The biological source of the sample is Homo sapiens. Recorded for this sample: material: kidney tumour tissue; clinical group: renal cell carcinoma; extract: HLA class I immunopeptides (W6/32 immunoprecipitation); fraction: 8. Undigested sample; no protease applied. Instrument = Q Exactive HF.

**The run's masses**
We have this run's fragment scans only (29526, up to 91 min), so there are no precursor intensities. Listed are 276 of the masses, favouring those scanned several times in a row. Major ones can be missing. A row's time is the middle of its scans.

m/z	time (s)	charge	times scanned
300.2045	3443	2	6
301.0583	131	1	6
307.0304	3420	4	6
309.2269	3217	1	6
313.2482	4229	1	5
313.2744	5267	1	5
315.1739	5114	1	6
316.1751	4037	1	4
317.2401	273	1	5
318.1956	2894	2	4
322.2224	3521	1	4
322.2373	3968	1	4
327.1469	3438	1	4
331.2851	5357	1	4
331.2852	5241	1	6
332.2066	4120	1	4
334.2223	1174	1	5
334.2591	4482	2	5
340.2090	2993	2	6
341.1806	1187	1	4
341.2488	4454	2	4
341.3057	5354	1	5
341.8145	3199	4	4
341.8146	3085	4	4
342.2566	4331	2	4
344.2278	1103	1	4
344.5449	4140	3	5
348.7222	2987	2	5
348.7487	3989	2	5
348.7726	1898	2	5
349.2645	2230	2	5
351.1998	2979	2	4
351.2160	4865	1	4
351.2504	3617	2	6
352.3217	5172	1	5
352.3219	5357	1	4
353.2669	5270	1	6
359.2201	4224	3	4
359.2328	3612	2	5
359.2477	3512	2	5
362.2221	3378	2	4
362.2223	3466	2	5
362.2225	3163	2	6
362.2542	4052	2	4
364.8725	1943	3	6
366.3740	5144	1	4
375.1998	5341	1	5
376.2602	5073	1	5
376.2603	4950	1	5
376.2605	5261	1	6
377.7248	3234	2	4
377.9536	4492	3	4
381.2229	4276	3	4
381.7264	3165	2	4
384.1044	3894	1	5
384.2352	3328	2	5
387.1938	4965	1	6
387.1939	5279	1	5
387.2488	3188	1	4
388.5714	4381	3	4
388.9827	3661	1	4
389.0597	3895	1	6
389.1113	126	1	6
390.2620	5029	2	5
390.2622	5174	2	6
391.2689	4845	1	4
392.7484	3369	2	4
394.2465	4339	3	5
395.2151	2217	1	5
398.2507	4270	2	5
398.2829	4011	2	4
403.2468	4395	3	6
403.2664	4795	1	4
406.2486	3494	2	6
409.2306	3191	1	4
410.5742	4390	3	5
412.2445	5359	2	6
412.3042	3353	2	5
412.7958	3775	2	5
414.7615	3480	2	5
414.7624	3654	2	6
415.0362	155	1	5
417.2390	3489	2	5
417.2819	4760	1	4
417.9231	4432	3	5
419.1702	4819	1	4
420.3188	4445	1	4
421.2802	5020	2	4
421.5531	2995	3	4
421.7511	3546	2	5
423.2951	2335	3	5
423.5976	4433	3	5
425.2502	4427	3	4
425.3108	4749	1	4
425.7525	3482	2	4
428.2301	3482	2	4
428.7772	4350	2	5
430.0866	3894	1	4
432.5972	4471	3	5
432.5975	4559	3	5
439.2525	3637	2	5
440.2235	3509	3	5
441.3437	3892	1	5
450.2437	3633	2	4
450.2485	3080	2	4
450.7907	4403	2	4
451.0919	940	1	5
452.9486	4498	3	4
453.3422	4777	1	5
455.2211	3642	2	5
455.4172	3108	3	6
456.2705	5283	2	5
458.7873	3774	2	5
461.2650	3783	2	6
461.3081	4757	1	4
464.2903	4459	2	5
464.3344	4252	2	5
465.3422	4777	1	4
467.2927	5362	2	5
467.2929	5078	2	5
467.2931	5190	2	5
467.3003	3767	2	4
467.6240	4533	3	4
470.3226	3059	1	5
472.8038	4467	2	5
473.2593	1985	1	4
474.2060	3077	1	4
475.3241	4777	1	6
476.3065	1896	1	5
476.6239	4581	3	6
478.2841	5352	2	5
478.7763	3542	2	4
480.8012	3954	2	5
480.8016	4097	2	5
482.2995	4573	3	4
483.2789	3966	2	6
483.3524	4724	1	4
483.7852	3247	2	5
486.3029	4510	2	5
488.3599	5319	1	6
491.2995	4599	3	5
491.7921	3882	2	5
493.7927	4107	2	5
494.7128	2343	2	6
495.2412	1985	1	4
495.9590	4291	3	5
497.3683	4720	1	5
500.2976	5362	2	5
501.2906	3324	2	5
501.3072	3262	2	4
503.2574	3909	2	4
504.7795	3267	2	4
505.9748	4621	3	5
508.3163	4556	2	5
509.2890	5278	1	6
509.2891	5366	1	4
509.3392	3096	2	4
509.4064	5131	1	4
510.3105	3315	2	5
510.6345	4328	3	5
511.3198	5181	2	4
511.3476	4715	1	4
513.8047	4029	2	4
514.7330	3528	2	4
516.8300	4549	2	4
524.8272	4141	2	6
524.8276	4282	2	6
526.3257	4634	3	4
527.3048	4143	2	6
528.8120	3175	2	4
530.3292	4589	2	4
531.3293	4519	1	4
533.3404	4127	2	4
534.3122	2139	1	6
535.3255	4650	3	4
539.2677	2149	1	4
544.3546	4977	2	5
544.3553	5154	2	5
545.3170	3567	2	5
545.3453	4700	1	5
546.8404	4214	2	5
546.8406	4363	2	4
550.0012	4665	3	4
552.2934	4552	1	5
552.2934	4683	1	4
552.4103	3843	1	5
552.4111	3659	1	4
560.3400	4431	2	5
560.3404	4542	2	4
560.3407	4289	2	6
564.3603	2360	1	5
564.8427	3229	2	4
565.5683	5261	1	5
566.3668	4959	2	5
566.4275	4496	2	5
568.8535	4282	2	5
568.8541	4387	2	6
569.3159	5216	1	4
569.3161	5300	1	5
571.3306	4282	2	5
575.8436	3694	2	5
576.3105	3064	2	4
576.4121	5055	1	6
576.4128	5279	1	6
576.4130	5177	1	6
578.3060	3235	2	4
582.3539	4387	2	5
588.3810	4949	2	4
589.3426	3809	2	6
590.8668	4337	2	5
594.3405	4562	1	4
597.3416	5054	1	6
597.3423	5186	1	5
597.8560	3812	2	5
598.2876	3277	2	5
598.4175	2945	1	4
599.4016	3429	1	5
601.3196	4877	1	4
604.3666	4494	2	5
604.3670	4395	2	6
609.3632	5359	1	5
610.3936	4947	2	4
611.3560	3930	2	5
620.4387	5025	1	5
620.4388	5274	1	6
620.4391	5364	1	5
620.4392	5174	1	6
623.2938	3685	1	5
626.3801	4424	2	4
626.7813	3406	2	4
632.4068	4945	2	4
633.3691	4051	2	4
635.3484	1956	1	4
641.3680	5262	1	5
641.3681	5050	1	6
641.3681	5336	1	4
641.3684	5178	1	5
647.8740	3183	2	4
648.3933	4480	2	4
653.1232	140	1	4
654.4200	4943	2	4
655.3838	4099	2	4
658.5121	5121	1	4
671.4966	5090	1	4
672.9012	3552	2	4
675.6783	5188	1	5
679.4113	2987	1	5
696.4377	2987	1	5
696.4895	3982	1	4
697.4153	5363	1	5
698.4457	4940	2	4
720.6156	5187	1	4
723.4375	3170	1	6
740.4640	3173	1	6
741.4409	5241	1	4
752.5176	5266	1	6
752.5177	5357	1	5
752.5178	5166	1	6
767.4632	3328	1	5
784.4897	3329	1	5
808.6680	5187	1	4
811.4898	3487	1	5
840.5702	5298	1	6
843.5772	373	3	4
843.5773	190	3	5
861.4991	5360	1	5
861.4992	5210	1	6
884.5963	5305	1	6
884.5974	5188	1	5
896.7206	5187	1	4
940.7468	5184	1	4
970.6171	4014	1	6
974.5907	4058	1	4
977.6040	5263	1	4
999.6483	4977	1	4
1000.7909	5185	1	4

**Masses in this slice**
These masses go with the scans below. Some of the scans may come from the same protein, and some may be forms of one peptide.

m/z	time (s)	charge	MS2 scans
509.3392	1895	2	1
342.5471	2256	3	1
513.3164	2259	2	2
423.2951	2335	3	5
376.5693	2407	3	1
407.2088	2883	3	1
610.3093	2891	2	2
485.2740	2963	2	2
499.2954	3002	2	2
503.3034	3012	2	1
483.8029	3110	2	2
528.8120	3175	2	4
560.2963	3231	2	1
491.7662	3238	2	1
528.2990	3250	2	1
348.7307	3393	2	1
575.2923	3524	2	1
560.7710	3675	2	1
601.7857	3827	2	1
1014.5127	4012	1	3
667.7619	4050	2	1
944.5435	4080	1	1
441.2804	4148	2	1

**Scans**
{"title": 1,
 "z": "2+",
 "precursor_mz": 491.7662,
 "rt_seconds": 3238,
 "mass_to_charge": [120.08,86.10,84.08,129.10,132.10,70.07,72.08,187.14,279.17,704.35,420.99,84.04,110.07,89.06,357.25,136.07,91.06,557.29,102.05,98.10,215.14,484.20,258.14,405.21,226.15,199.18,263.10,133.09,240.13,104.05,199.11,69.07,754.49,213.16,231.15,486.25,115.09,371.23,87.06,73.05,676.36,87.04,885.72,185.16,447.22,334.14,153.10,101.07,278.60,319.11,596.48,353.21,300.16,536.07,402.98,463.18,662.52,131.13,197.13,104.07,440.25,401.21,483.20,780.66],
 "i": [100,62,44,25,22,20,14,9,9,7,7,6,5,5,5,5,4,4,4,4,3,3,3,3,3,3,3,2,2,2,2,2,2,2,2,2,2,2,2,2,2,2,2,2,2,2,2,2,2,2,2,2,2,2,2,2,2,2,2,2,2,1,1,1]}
Matched peaks: 120.08 immonium F, 86.10 immonium L/I, 84.08 immonium K-NH3, 132.10 y1, 279.17 y2, 704.35 b6, 84.04 immonium E-H2O, 557.29 b5, 102.05 immonium E, 258.14 b2, 240.13 b2-H2O, 486.25 b4, 371.23 b3, 676.36 a6, 447.22 LDAF internal, 334.14 DAF internal, 353.21 b3-H2O, 300.16 LDA internal
Candidates: {"KELDAFFL": 0.99}
Source protein: Secretagogin (SCGN, O76038)

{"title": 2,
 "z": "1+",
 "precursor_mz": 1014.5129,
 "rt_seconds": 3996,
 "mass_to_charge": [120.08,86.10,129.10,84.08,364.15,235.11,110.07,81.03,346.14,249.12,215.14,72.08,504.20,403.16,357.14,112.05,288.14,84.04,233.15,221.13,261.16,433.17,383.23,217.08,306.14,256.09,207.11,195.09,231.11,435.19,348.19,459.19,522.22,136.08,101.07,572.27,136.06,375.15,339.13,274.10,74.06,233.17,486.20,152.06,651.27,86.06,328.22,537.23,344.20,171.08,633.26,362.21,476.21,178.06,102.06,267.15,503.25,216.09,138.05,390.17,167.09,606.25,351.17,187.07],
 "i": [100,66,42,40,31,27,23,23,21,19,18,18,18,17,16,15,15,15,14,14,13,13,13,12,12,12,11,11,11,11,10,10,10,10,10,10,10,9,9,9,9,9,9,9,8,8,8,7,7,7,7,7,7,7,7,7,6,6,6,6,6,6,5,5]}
Matched peaks: 120.08 immonium F, 86.10 immonium L/I, 364.15 b3, 249.12 b2, 215.14 y2-H2O, 504.20 b5-H2O, 233.15 y2, 221.13 a2, 306.14 ASF internal, 256.09 DAS-H2O internal, 435.19 b4, 348.19 SFL internal, 522.22 b5, 375.15 TDAS internal, 274.10 DAS internal, 74.06 immonium T, 328.22 y3-H2O, 344.20 FLT-H2O internal, 362.21 FLT internal
Candidates: {"FTDASFLTL": 0.99}
Source protein: F-box only protein 38 (FBXO38, Q6PIJ6)

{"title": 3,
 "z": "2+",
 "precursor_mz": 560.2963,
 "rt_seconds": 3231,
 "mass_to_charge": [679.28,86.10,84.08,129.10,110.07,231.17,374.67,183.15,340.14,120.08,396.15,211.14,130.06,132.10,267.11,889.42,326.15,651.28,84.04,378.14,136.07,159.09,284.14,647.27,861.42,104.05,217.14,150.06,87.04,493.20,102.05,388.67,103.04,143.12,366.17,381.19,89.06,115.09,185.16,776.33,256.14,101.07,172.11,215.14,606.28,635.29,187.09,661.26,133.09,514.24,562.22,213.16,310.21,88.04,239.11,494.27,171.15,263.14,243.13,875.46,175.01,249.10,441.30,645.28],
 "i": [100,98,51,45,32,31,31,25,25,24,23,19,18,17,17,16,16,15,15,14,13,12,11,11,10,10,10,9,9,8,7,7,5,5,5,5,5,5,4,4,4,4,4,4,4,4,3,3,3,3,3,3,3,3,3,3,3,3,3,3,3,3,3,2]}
Matched peaks: 679.28 b5, 86.10 immonium L/I, 110.07 immonium H, 231.17 y2, 183.15 PI-CO internal, 340.14 b5²⁺, 396.15 b3, 211.14 PI internal, 132.10 y1, 267.11 b2, 889.42 b7, 651.28 a5, 84.04 immonium E-H2O, 378.14 b3-H2O, 159.09 immonium W, 284.14 PW internal, 861.42 a7, 493.20 b4, 102.05 immonium E, 388.67 b6²⁺, 381.19 PWP internal, 776.33 b6, 256.14 PW-CO internal, 661.26 b5-H2O, 213.16 y2-H2O, 310.21 PIV internal, 239.11 a2, 494.27 PWPI internal, 249.10 b2-H2O, 441.30 y4
Candidates: {"HEEPWPIVL": 0.99}
Source protein: Rho guanine nucleotide exchange factor 16 (ARHGEF16, Q5VV41)

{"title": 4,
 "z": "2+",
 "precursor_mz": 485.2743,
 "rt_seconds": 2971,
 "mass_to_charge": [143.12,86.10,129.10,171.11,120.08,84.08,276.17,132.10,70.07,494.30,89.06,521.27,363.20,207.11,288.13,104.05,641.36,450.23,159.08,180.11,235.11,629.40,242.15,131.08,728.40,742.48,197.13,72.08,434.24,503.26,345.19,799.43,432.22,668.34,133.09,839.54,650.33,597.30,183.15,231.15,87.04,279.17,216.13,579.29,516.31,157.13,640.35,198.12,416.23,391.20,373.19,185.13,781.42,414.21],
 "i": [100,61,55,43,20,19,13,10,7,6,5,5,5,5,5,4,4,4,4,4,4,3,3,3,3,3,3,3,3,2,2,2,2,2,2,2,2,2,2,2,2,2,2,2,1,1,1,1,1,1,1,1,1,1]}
Matched peaks: 143.12 a2, 86.10 immonium L/I, 171.11 b2, 120.08 immonium F, 84.08 immonium K-NH3, 276.17 FK internal, 132.10 y1, 494.30 y4, 363.20 SFK internal, 207.11 SF-CO internal, 641.36 y5, 450.23 SFKS internal, 159.08 AS internal, 235.11 SF internal, 242.15 b3, 131.08 AS-CO internal, 728.40 y6, 434.24 ASFK internal, 345.19 SFK-H2O internal, 799.43 y7, 279.17 y2, 216.13 KS internal, 157.13 LA-CO internal, 198.12 KS-H2O internal, 185.13 LA internal, 781.42 y7-H2O
Candidates: {"GLASFKSFL": 0.99}
Source protein: Regulator of G-protein signaling 5 (RGS5, O15539)

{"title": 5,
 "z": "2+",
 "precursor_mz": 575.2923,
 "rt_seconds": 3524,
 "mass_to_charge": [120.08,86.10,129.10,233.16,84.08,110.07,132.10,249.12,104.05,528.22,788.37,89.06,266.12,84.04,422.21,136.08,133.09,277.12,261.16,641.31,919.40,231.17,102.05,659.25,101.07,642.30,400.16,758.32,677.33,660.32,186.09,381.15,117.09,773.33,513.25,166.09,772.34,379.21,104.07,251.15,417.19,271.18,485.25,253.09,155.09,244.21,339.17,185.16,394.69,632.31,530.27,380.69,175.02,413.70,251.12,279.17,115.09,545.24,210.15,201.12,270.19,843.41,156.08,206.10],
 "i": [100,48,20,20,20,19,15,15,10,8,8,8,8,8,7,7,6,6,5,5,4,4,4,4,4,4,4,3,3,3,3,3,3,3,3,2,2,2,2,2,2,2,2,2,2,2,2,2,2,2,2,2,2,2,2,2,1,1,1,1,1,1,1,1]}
Matched peaks: 120.08 immonium F, 86.10 immonium L/I, 233.16 a2, 110.07 immonium H, 132.10 y1, 104.05 immonium M, 528.22 FDHQ internal, 788.37 b6, 266.12 HQ internal, 84.04 immonium Q-NH3, 261.16 b2, 919.40 b7, 231.17 y2, 101.07 immonium Q, 642.30 b5-H2O, 400.16 FDH internal, 381.15 DHQ internal, 253.09 DH internal, 394.69 b6²⁺
Candidates: {"FLFDHQMVL": 0.95}
Source protein: Rho guanine nucleotide exchange factor 9 (ARHGEF9, O43307)

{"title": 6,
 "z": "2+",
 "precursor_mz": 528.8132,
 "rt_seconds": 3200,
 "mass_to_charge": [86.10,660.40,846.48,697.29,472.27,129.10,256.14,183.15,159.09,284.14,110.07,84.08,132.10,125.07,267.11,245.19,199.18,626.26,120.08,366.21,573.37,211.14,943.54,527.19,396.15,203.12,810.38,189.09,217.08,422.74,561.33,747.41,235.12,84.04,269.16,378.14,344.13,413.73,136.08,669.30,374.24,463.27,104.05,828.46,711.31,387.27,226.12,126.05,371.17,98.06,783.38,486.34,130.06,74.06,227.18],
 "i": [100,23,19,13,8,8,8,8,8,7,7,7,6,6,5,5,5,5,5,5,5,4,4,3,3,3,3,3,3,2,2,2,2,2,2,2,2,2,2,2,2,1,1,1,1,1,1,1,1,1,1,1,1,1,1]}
Matched peaks: 86.10 immonium L/I, 660.40 y6, 846.48 y7, 472.27 y8²⁺, 256.14 PW-CO internal, 183.15 a2, 159.09 immonium W, 284.14 PW internal, 573.37 y5, 211.14 b2, 943.54 y8, 463.27 y8-H2O²⁺, 387.27 y3, 371.17 PWS internal, 486.34 y4
Candidates: {"LPWSSVLRV": 0.99}
Source protein: TBC1 domain family member 10A (TBC1D10A, Q9BXI6)

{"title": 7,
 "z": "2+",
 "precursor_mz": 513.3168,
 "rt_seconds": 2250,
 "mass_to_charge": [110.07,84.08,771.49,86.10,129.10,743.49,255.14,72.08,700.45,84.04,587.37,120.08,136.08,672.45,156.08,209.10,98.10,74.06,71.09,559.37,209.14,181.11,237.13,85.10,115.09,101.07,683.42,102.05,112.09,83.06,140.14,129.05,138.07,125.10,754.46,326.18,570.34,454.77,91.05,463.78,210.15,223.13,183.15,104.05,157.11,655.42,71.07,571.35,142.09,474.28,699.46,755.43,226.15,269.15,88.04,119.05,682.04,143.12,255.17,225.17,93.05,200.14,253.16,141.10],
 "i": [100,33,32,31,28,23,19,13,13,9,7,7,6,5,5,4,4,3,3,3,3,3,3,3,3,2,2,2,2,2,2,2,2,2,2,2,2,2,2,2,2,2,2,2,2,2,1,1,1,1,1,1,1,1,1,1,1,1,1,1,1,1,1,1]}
Matched peaks: 110.07 immonium H, 771.49 b7, 86.10 immonium L/I, 743.49 a7, 255.14 y2, 72.08 immonium V, 700.45 b6, 587.37 b5, 120.08 immonium F, 672.45 a6, 209.10 AH internal, 559.37 a5, 181.11 AH-CO internal, 237.13 y2-H2O, 683.42 b6-NH3, 112.09 immonium R-NH3, 754.46 b7-NH3, 326.18 y3, 570.34 b5-NH3, 454.77 b8²⁺, 474.28 b4, 253.16 b2-NH3
Candidates: {"RLFGILAHV": 0.99}
Source protein: Leucine-rich repeat-containing protein 49 (LRRC49, Q8IUZ0)

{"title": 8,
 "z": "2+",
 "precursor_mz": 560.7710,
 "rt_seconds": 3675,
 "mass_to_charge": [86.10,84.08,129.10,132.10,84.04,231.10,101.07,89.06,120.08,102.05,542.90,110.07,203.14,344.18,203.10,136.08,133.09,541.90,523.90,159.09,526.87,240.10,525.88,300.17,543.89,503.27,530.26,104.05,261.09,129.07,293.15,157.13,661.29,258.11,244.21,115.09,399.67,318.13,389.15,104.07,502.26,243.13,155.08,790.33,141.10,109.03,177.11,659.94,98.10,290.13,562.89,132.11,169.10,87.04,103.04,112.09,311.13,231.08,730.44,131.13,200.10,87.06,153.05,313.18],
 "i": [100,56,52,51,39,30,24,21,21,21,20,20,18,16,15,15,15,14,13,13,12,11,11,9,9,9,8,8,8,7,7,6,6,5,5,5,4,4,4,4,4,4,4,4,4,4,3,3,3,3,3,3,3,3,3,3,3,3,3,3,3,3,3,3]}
Matched peaks: 86.10 immonium L/I, 132.10 y1, 84.04 immonium E-H2O, 231.10 b2, 101.07 immonium Q, 102.05 immonium E, 203.14 y2, 344.18 b3, 203.10 a2, 159.09 immonium W, 530.26 b4, 104.05 immonium M, 661.29 b5, 389.15 MEQ internal, 502.26 a4, 790.33 b6, 313.18 y3-H2O
Candidates: {"TELWMEQAL": 0.99}
Source protein: Prolyl 4-hydroxylase subunit alpha-1 (P4HA1, P13674)

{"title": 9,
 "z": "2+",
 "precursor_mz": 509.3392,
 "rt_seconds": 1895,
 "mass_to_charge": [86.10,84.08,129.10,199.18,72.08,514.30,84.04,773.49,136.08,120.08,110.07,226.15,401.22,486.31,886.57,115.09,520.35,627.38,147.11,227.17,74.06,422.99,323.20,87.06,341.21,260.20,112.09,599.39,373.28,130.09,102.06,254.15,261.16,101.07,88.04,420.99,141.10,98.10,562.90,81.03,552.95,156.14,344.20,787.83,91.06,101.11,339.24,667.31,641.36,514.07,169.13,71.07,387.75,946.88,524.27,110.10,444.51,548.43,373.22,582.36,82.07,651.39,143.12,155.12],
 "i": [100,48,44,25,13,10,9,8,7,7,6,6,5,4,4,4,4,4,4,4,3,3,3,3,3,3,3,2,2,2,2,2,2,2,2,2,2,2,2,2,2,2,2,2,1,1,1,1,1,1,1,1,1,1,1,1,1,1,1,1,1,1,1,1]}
Matched peaks: none
Candidates: no reliable match

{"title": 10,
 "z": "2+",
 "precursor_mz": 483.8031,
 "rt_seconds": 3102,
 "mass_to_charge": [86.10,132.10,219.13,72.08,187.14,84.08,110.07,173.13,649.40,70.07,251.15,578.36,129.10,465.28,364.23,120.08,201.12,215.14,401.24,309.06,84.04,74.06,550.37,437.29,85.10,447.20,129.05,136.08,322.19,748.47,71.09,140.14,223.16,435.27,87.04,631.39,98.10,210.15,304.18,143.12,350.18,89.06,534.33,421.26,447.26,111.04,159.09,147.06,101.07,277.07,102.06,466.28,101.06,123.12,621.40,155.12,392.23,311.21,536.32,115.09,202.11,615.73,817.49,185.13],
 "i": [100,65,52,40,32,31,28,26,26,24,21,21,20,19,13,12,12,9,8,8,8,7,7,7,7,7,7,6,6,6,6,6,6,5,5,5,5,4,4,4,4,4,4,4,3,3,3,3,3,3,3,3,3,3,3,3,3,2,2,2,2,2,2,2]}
Matched peaks: 86.10 immonium L/I, 132.10 y1, 219.13 y2, 72.08 immonium V, 187.14 a2, 110.07 immonium H, 649.40 b6, 251.15 LH internal, 578.36 b5, 465.28 b4, 364.23 LLH internal, 201.12 y2-H2O, 215.14 b2, 74.06 a1, 550.37 a5, 437.29 a4, 322.19 HLA internal, 748.47 b7, 223.16 LH-CO internal, 435.27 LHLA internal, 631.39 b6-H2O, 421.26 HLAV internal, 817.49 b8-H2O, 185.13 LA internal
Candidates: {"TLLHLAVSL": 0.99}
Source protein: Ankyrin repeat domain-containing protein 13A (ANKRD13A, Q8IZ07)

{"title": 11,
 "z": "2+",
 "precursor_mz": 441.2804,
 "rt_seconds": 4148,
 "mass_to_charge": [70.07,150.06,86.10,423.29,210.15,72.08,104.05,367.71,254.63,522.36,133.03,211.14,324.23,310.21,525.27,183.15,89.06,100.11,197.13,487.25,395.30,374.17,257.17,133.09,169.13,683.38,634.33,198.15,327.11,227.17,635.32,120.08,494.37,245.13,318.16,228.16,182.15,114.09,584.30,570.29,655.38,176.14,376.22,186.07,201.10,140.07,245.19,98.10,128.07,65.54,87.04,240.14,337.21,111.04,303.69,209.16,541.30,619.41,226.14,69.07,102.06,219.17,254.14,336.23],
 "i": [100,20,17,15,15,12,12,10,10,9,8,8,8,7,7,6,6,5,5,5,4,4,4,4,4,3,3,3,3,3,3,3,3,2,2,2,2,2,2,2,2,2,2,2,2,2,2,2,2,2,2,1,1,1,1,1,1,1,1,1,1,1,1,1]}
Matched peaks: 70.07 immonium P, 150.06 y1, 86.10 immonium L/I, 423.29 b4, 72.08 immonium V, 104.05 immonium M, 522.36 b5, 211.14 PI internal, 324.23 PII internal, 310.21 b3, 183.15 PI-CO internal, 197.13 b2, 395.30 a4, 169.13 a2, 227.17 II internal, 494.37 a5, 245.13 y2-H2O, 619.41 b6
Candidates: {"VPIIVPIM": 0.99}
Source protein: AP-3 complex subunit beta-1 (AP3B1, O00203) (or a close relative)

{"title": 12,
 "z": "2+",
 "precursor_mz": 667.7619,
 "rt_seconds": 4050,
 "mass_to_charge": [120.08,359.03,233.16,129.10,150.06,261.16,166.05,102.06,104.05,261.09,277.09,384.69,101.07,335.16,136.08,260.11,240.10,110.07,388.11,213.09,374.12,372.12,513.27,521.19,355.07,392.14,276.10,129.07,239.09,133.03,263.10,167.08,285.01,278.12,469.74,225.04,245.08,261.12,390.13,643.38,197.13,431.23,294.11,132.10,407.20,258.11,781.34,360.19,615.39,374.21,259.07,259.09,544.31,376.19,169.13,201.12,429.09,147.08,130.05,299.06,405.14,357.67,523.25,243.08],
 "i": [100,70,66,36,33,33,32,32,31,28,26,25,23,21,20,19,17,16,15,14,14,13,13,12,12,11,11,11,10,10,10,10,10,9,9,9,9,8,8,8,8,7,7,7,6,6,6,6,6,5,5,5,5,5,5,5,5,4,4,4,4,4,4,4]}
Matched peaks: none
Candidates: unidentified

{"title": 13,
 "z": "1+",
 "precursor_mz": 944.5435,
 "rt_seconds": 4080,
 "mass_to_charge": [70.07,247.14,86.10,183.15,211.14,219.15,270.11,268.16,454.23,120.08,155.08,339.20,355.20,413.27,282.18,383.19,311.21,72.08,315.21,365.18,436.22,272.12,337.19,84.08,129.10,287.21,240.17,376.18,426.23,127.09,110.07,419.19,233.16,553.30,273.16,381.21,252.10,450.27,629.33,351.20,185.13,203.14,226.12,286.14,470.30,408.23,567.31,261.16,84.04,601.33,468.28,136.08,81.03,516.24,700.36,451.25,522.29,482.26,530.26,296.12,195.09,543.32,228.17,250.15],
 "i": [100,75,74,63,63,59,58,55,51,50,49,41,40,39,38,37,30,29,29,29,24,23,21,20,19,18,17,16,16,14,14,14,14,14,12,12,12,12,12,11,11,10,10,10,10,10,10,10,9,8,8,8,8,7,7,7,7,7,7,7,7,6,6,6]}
Matched peaks: 70.07 immonium P, 247.14 b2, 86.10 immonium L/I, 219.15 a2, 270.11 DGP internal, 268.16 GPL internal, 120.08 immonium F, 339.20 GPLA internal, 413.27 y4, 282.18 PLA internal, 383.19 IDGP internal, 72.08 immonium V, 376.18 FID internal, 629.33 b6, 185.13 y2-H2O, 203.14 y2, 286.14 IDG internal, 470.30 y5, 567.31 y6-H2O, 601.33 a6
Candidates: {"VFIDGPLAL": 0.99}
Source protein: tRNA 2'-phosphotransferase 1 (TRPT1, Q86TN4)

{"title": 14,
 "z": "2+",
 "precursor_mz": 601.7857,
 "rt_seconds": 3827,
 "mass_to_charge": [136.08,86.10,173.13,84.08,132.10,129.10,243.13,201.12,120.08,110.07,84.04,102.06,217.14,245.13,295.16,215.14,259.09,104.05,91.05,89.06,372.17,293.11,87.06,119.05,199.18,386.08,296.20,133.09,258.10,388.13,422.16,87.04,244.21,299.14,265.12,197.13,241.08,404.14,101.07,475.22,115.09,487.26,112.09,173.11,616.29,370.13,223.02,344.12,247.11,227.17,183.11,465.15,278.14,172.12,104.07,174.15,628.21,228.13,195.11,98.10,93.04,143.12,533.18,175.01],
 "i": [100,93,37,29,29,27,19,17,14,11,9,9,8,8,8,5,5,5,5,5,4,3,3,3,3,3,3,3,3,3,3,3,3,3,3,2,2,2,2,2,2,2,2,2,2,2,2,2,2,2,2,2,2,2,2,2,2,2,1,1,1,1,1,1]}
Matched peaks: 136.08 immonium Y, 86.10 immonium L/I, 132.10 y1, 243.13 LE internal, 84.04 immonium E-H2O, 102.06 immonium E, 217.14 a2, 245.13 b2, 295.16 y2, 215.14 LE-CO internal, 259.09 EE internal, 104.05 immonium M, 372.17 LEE internal, 293.11 EY internal, 199.18 LL-CO internal, 388.13 EEE internal, 422.16 EEY internal, 265.12 EY-CO internal, 241.08 EE-H2O internal, 404.14 EEY-H2O internal, 487.26 b4, 616.29 b5, 370.13 EEE-H2O internal, 227.17 LL internal
Candidates: {"MLLEEEYYL": 0.98}
Source protein: Deubiquitinase MYSM1 (MYSM1, Q5VVJ2)

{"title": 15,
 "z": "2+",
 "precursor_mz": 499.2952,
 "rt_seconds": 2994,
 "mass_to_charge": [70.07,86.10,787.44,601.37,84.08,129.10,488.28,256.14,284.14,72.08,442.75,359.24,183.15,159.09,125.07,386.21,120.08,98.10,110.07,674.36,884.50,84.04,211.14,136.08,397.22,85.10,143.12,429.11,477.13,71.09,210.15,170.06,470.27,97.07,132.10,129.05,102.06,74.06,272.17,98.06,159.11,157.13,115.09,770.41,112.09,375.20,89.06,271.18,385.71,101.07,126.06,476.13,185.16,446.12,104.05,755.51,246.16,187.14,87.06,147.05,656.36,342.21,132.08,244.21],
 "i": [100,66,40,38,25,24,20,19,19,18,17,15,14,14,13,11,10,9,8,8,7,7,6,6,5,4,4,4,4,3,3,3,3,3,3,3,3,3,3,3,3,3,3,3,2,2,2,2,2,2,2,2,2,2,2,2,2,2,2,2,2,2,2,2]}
Matched peaks: 70.07 immonium P, 86.10 immonium L/I, 787.44 y6, 601.37 y5, 488.28 y4, 256.14 PW-CO internal, 284.14 PW internal, 442.75 y7²⁺, 359.24 y3, 183.15 a2, 159.09 immonium W, 884.50 y7, 84.04 immonium E-H2O, 211.14 b2, 397.22 b3, 470.27 y4-H2O, 132.10 y1, 102.06 immonium E, 770.41 y6-NH3, 112.09 immonium R-NH3, 271.18 y2-NH3, 385.71 y6-NH3²⁺, 342.21 y3-NH3
Candidates: {"LPWLEARI": 0.99}
Source protein: Clathrin heavy chain 1 (CLTC, Q00610)

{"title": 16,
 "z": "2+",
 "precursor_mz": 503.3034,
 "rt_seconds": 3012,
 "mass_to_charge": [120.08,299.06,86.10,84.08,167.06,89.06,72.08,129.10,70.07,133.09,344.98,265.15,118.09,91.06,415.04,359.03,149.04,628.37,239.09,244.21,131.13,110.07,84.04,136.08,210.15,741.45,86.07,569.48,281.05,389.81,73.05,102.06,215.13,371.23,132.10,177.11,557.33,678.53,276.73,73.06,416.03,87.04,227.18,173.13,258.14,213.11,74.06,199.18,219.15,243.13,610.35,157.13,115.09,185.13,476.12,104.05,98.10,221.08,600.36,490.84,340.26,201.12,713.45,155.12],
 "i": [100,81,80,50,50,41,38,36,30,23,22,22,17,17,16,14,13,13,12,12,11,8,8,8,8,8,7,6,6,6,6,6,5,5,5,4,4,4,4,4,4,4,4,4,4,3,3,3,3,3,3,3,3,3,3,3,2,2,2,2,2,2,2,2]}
Matched peaks: 120.08 immonium F, 86.10 immonium L/I, 84.08 immonium K-NH3, 72.08 immonium V, 265.15 y2, 118.09 y1, 628.37 b6, 84.04 immonium E-H2O, 741.45 b7, 102.06 immonium E, 371.23 b7²⁺, 557.33 b5, 258.14 b2, 610.35 b6-H2O
Candidates: {"KESVIAIFV": 0.98}
Source protein: THAP domain-containing protein 5 (THAP5, Q7Z6K1)

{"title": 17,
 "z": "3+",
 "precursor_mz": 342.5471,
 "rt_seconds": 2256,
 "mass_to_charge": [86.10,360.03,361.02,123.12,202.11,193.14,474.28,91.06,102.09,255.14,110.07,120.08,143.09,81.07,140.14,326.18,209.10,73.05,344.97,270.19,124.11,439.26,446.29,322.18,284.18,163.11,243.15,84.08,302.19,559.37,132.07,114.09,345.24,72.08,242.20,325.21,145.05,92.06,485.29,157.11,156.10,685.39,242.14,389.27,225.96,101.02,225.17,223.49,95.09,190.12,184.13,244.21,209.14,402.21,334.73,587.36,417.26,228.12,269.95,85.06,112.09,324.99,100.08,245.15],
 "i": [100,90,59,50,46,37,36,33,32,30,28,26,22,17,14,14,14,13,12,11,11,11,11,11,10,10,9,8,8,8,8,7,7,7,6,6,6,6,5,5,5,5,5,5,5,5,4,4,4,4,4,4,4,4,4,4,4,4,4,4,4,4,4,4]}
Same neutral mass as scan 7, in a different charge state and at about the same time. Recurring here: that scan's b4, b5, y2 and y3.
Matched peaks: 86.10 immonium L/I, 474.28 b4, 255.14 y2, 110.07 immonium H, 120.08 immonium F, 326.18 y3, 270.19 b2, 439.26 y4, 446.29 a4, 322.18 LAH internal, 559.37 a5, 72.08 immonium V, 242.20 a2, 389.27 a3, 587.36 b5, 417.26 b3, 112.09 immonium R-NH3, 100.08 y1-H2O
Candidates: {"RLFGILAHV": 0.99}
Source protein: Leucine-rich repeat-containing protein 49 (LRRC49, Q8IUZ0)

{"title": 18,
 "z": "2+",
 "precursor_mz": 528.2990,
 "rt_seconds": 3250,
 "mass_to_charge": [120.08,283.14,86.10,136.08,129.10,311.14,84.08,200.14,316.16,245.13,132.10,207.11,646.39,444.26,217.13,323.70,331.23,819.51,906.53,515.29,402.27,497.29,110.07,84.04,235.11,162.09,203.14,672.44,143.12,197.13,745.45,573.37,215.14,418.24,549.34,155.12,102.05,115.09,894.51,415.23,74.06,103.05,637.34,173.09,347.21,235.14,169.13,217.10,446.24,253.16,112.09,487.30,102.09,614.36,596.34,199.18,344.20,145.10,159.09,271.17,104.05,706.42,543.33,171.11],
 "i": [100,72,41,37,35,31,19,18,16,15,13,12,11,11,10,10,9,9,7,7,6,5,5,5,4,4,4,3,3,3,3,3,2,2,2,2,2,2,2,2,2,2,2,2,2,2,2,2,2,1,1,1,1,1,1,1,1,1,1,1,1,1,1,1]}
Matched peaks: 120.08 immonium F, 283.14 a2, 86.10 immonium L/I, 136.08 immonium Y, 311.14 b2, 84.08 immonium K-NH3, 200.14 AK internal, 316.16 PFA internal, 245.13 PF internal, 132.10 y1, 646.39 y6, 444.26 PFAK internal, 217.13 PF-CO internal, 323.70 y6²⁺, 331.23 y3, 515.29 PFAKA internal, 402.27 y4, 203.14 y2, 197.13 VP internal, 745.45 y7, 418.24 FAKA internal, 549.34 y5, 415.23 VPFA internal, 347.21 FAK internal, 169.13 VP-CO internal, 344.20 VPF internal, 271.17 AKA internal
Candidates: {"FYVPFAKAL": 0.99}
Source protein: Lipid droplet-associated hydrolase (LDAH, Q9H6V9)

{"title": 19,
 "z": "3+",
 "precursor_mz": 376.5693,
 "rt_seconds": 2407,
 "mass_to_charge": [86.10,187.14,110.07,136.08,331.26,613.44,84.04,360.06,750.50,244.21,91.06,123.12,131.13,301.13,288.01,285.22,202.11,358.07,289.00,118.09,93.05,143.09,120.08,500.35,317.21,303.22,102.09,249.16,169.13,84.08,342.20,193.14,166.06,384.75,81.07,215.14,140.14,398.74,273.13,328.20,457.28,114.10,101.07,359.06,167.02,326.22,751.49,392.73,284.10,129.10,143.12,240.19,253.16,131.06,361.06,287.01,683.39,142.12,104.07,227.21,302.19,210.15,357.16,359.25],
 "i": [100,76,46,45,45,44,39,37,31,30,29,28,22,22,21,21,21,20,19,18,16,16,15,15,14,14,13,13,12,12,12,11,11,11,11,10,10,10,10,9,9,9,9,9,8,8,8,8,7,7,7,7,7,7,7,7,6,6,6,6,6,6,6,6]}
Matched peaks: 86.10 immonium L/I, 187.14 a2, 110.07 immonium H, 136.08 immonium Y, 613.44 y5, 750.50 y6, 118.09 y1, 500.35 y4, 215.14 b2, 457.28 y7²⁺, 392.73 b6²⁺
Candidates: {"TLYHLRLLV": 0.99}
Source protein: NADH dehydrogenase [ubiquinone] 1 alpha subcomplex subunit 10, mitochondrial (NDUFA10, O95299)

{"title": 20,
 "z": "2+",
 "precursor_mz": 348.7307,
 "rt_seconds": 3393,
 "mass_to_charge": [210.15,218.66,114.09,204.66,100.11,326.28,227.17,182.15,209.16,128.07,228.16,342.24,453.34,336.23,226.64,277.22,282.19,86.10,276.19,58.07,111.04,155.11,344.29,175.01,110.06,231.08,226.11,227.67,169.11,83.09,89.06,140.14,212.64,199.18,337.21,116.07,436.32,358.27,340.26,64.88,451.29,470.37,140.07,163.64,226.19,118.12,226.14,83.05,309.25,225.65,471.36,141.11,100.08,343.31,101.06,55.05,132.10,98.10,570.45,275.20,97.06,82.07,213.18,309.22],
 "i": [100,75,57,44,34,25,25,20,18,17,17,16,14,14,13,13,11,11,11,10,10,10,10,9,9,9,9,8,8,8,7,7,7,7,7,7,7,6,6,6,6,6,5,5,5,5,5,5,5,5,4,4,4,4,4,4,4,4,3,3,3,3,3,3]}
Matched peaks: none
Candidates: unknown

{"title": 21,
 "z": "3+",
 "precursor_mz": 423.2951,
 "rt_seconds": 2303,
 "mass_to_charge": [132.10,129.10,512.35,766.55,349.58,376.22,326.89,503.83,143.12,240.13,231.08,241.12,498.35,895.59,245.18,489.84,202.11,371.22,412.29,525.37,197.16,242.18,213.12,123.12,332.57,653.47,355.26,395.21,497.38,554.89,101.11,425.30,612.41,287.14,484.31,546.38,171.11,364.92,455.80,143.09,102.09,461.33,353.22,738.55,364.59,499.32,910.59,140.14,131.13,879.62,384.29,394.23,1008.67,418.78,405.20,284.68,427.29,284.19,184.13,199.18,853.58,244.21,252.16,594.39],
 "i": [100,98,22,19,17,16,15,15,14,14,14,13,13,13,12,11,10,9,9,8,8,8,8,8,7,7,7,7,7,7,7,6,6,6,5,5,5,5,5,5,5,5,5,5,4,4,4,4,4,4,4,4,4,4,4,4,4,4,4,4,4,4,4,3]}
Matched peaks: 132.10 y1, 512.35 b9²⁺, 503.83 b9-NH3²⁺, 240.13 b2-H2O, 241.12 b2-NH3, 245.18 y2, 371.22 b3, 412.29 IKLG internal, 101.11 a1, 612.41 b5, 484.31 EIKI internal, 455.80 b8²⁺, 353.22 b3-H2O, 499.32 b4, 910.59 b8, 418.78 b7-NH3²⁺, 427.29 b7²⁺, 853.58 b7, 594.39 b5-H2O
Candidates: {"KEIKIKLGILL": 0.99}
Source protein: Regulator of G-protein signaling 5 (RGS5, O15539)

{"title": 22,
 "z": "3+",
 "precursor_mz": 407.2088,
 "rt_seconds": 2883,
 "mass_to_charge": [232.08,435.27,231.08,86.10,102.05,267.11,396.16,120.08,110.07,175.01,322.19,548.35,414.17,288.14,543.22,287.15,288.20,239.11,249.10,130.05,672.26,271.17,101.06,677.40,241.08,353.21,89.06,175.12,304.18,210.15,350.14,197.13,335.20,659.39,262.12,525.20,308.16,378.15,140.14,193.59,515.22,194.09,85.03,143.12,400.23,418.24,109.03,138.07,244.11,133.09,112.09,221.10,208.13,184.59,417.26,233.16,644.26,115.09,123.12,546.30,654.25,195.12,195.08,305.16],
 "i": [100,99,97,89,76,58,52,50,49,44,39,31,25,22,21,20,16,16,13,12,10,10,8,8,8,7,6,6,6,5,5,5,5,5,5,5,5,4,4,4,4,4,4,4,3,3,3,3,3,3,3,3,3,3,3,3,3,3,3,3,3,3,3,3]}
Matched peaks: 435.27 y3, 86.10 immonium L/I, 102.05 immonium E, 267.11 b2, 396.16 b3-H2O, 120.08 immonium F, 110.07 immonium H, 548.35 y4, 414.17 b3, 543.22 b4, 288.20 y2, 239.11 a2, 249.10 b2-H2O, 672.26 b5, 271.17 y2-NH3, 677.40 y5, 304.18 FR internal, 659.39 y5-H2O, 525.20 b4-H2O, 515.22 a4, 418.24 y3-NH3, 112.09 immonium R-NH3, 417.26 y3-H2O, 644.26 a5, 546.30 ELFR internal, 654.25 b5-H2O
Candidates: {"HEFEELFRL": 0.99}
Source protein: Ubiquitin-like modifier-activating enzyme 7 (UBA7, P41226)

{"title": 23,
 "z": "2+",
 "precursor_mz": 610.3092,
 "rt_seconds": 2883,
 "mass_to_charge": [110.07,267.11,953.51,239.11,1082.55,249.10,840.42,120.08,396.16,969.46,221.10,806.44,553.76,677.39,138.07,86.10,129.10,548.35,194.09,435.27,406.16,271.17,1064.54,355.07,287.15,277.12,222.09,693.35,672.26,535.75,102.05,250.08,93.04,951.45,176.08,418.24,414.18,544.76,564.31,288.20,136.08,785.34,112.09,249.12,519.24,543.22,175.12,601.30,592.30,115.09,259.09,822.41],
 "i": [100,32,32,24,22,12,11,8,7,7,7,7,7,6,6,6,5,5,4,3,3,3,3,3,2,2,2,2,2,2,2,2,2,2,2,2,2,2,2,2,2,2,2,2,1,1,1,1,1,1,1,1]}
The same neutral mass as scan 22, at another charge and at about the same time. Shared peaks include that scan's b2, b3, b4, b5, y2, y3, y4 and y5.
Matched peaks: 110.07 immonium H, 267.11 b2, 953.51 y7, 239.11 a2, 1082.55 y8, 249.10 b2-H2O, 120.08 immonium F, 396.16 b3-H2O, 806.44 y6, 677.39 y5, 86.10 immonium L/I, 548.35 y4, 435.27 y3, 406.16 EFE internal, 271.17 y2-NH3, 1064.54 y8-H2O, 277.12 EF internal, 672.26 b5, 535.75 b8-H2O²⁺, 102.05 immonium E, 418.24 y3-NH3, 414.18 b3, 544.76 b8²⁺, 288.20 y2, 785.34 b6, 112.09 immonium R-NH3, 249.12 EF-CO internal, 519.24 FEEL internal, 543.22 b4, 601.30 parent-H2O²⁺
Candidates: {"HEFEELFRL": 0.99}
Source protein: Ubiquitin-like modifier-activating enzyme 7 (UBA7, P41226)

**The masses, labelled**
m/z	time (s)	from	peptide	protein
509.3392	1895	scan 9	no label	-
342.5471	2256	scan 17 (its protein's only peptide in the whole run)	RLFGILAHV	LRRC49 (rests on one peptide)
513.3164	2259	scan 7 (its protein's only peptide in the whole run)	RLFGILAHV	LRRC49 (rests on one peptide)
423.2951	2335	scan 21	KEIKIKLGILL	RGS5
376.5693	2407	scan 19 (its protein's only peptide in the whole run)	TLYHLRLLV	NDUFA10 (rests on one peptide)
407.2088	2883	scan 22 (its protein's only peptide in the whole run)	HEFEELFRL	UBA7 (rests on one peptide)
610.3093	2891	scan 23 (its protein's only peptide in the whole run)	HEFEELFRL	UBA7 (rests on one peptide)
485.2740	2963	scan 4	GLASFKSFL	RGS5
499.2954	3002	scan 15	LPWLEARI	CLTC
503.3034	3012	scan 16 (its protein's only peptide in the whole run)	KESVIAIFV	THAP5 (rests on one peptide)
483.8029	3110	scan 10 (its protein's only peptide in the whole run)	TLLHLAVSL	ANKRD13A (rests on one peptide)
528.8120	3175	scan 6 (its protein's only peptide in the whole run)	LPWSSVLRV	TBC1D10A (rests on one peptide)
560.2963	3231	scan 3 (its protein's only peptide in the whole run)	HEEPWPIVL	ARHGEF16 (rests on one peptide)
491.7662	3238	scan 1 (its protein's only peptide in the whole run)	KELDAFFL	SCGN (rests on one peptide)
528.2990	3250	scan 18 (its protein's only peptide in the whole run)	FYVPFAKAL	LDAH (rests on one peptide)
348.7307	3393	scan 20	no label	-
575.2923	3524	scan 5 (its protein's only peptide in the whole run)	FLFDHQMVL	ARHGEF9 (rests on one peptide)
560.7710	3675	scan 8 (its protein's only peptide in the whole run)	TELWMEQAL	P4HA1 (rests on one peptide)
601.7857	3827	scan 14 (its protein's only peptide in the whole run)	MLLEEEYYL	MYSM1 (rests on one peptide)
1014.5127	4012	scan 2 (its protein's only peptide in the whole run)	FTDASFLTL	FBXO38 (rests on one peptide)
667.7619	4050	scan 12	no label	-
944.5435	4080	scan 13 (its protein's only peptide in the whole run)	VFIDGPLAL	TRPT1 (rests on one peptide)
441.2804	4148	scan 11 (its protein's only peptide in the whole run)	VPIIVPIM	AP3B1 (or a close relative) (rests on one peptide)

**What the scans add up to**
- Scans 4 and 21: 2 peptides of Regulator of G-protein signaling 5 (RGS5, O15539). These scans cover residues 17-27 and 74-82 of its 181 residues.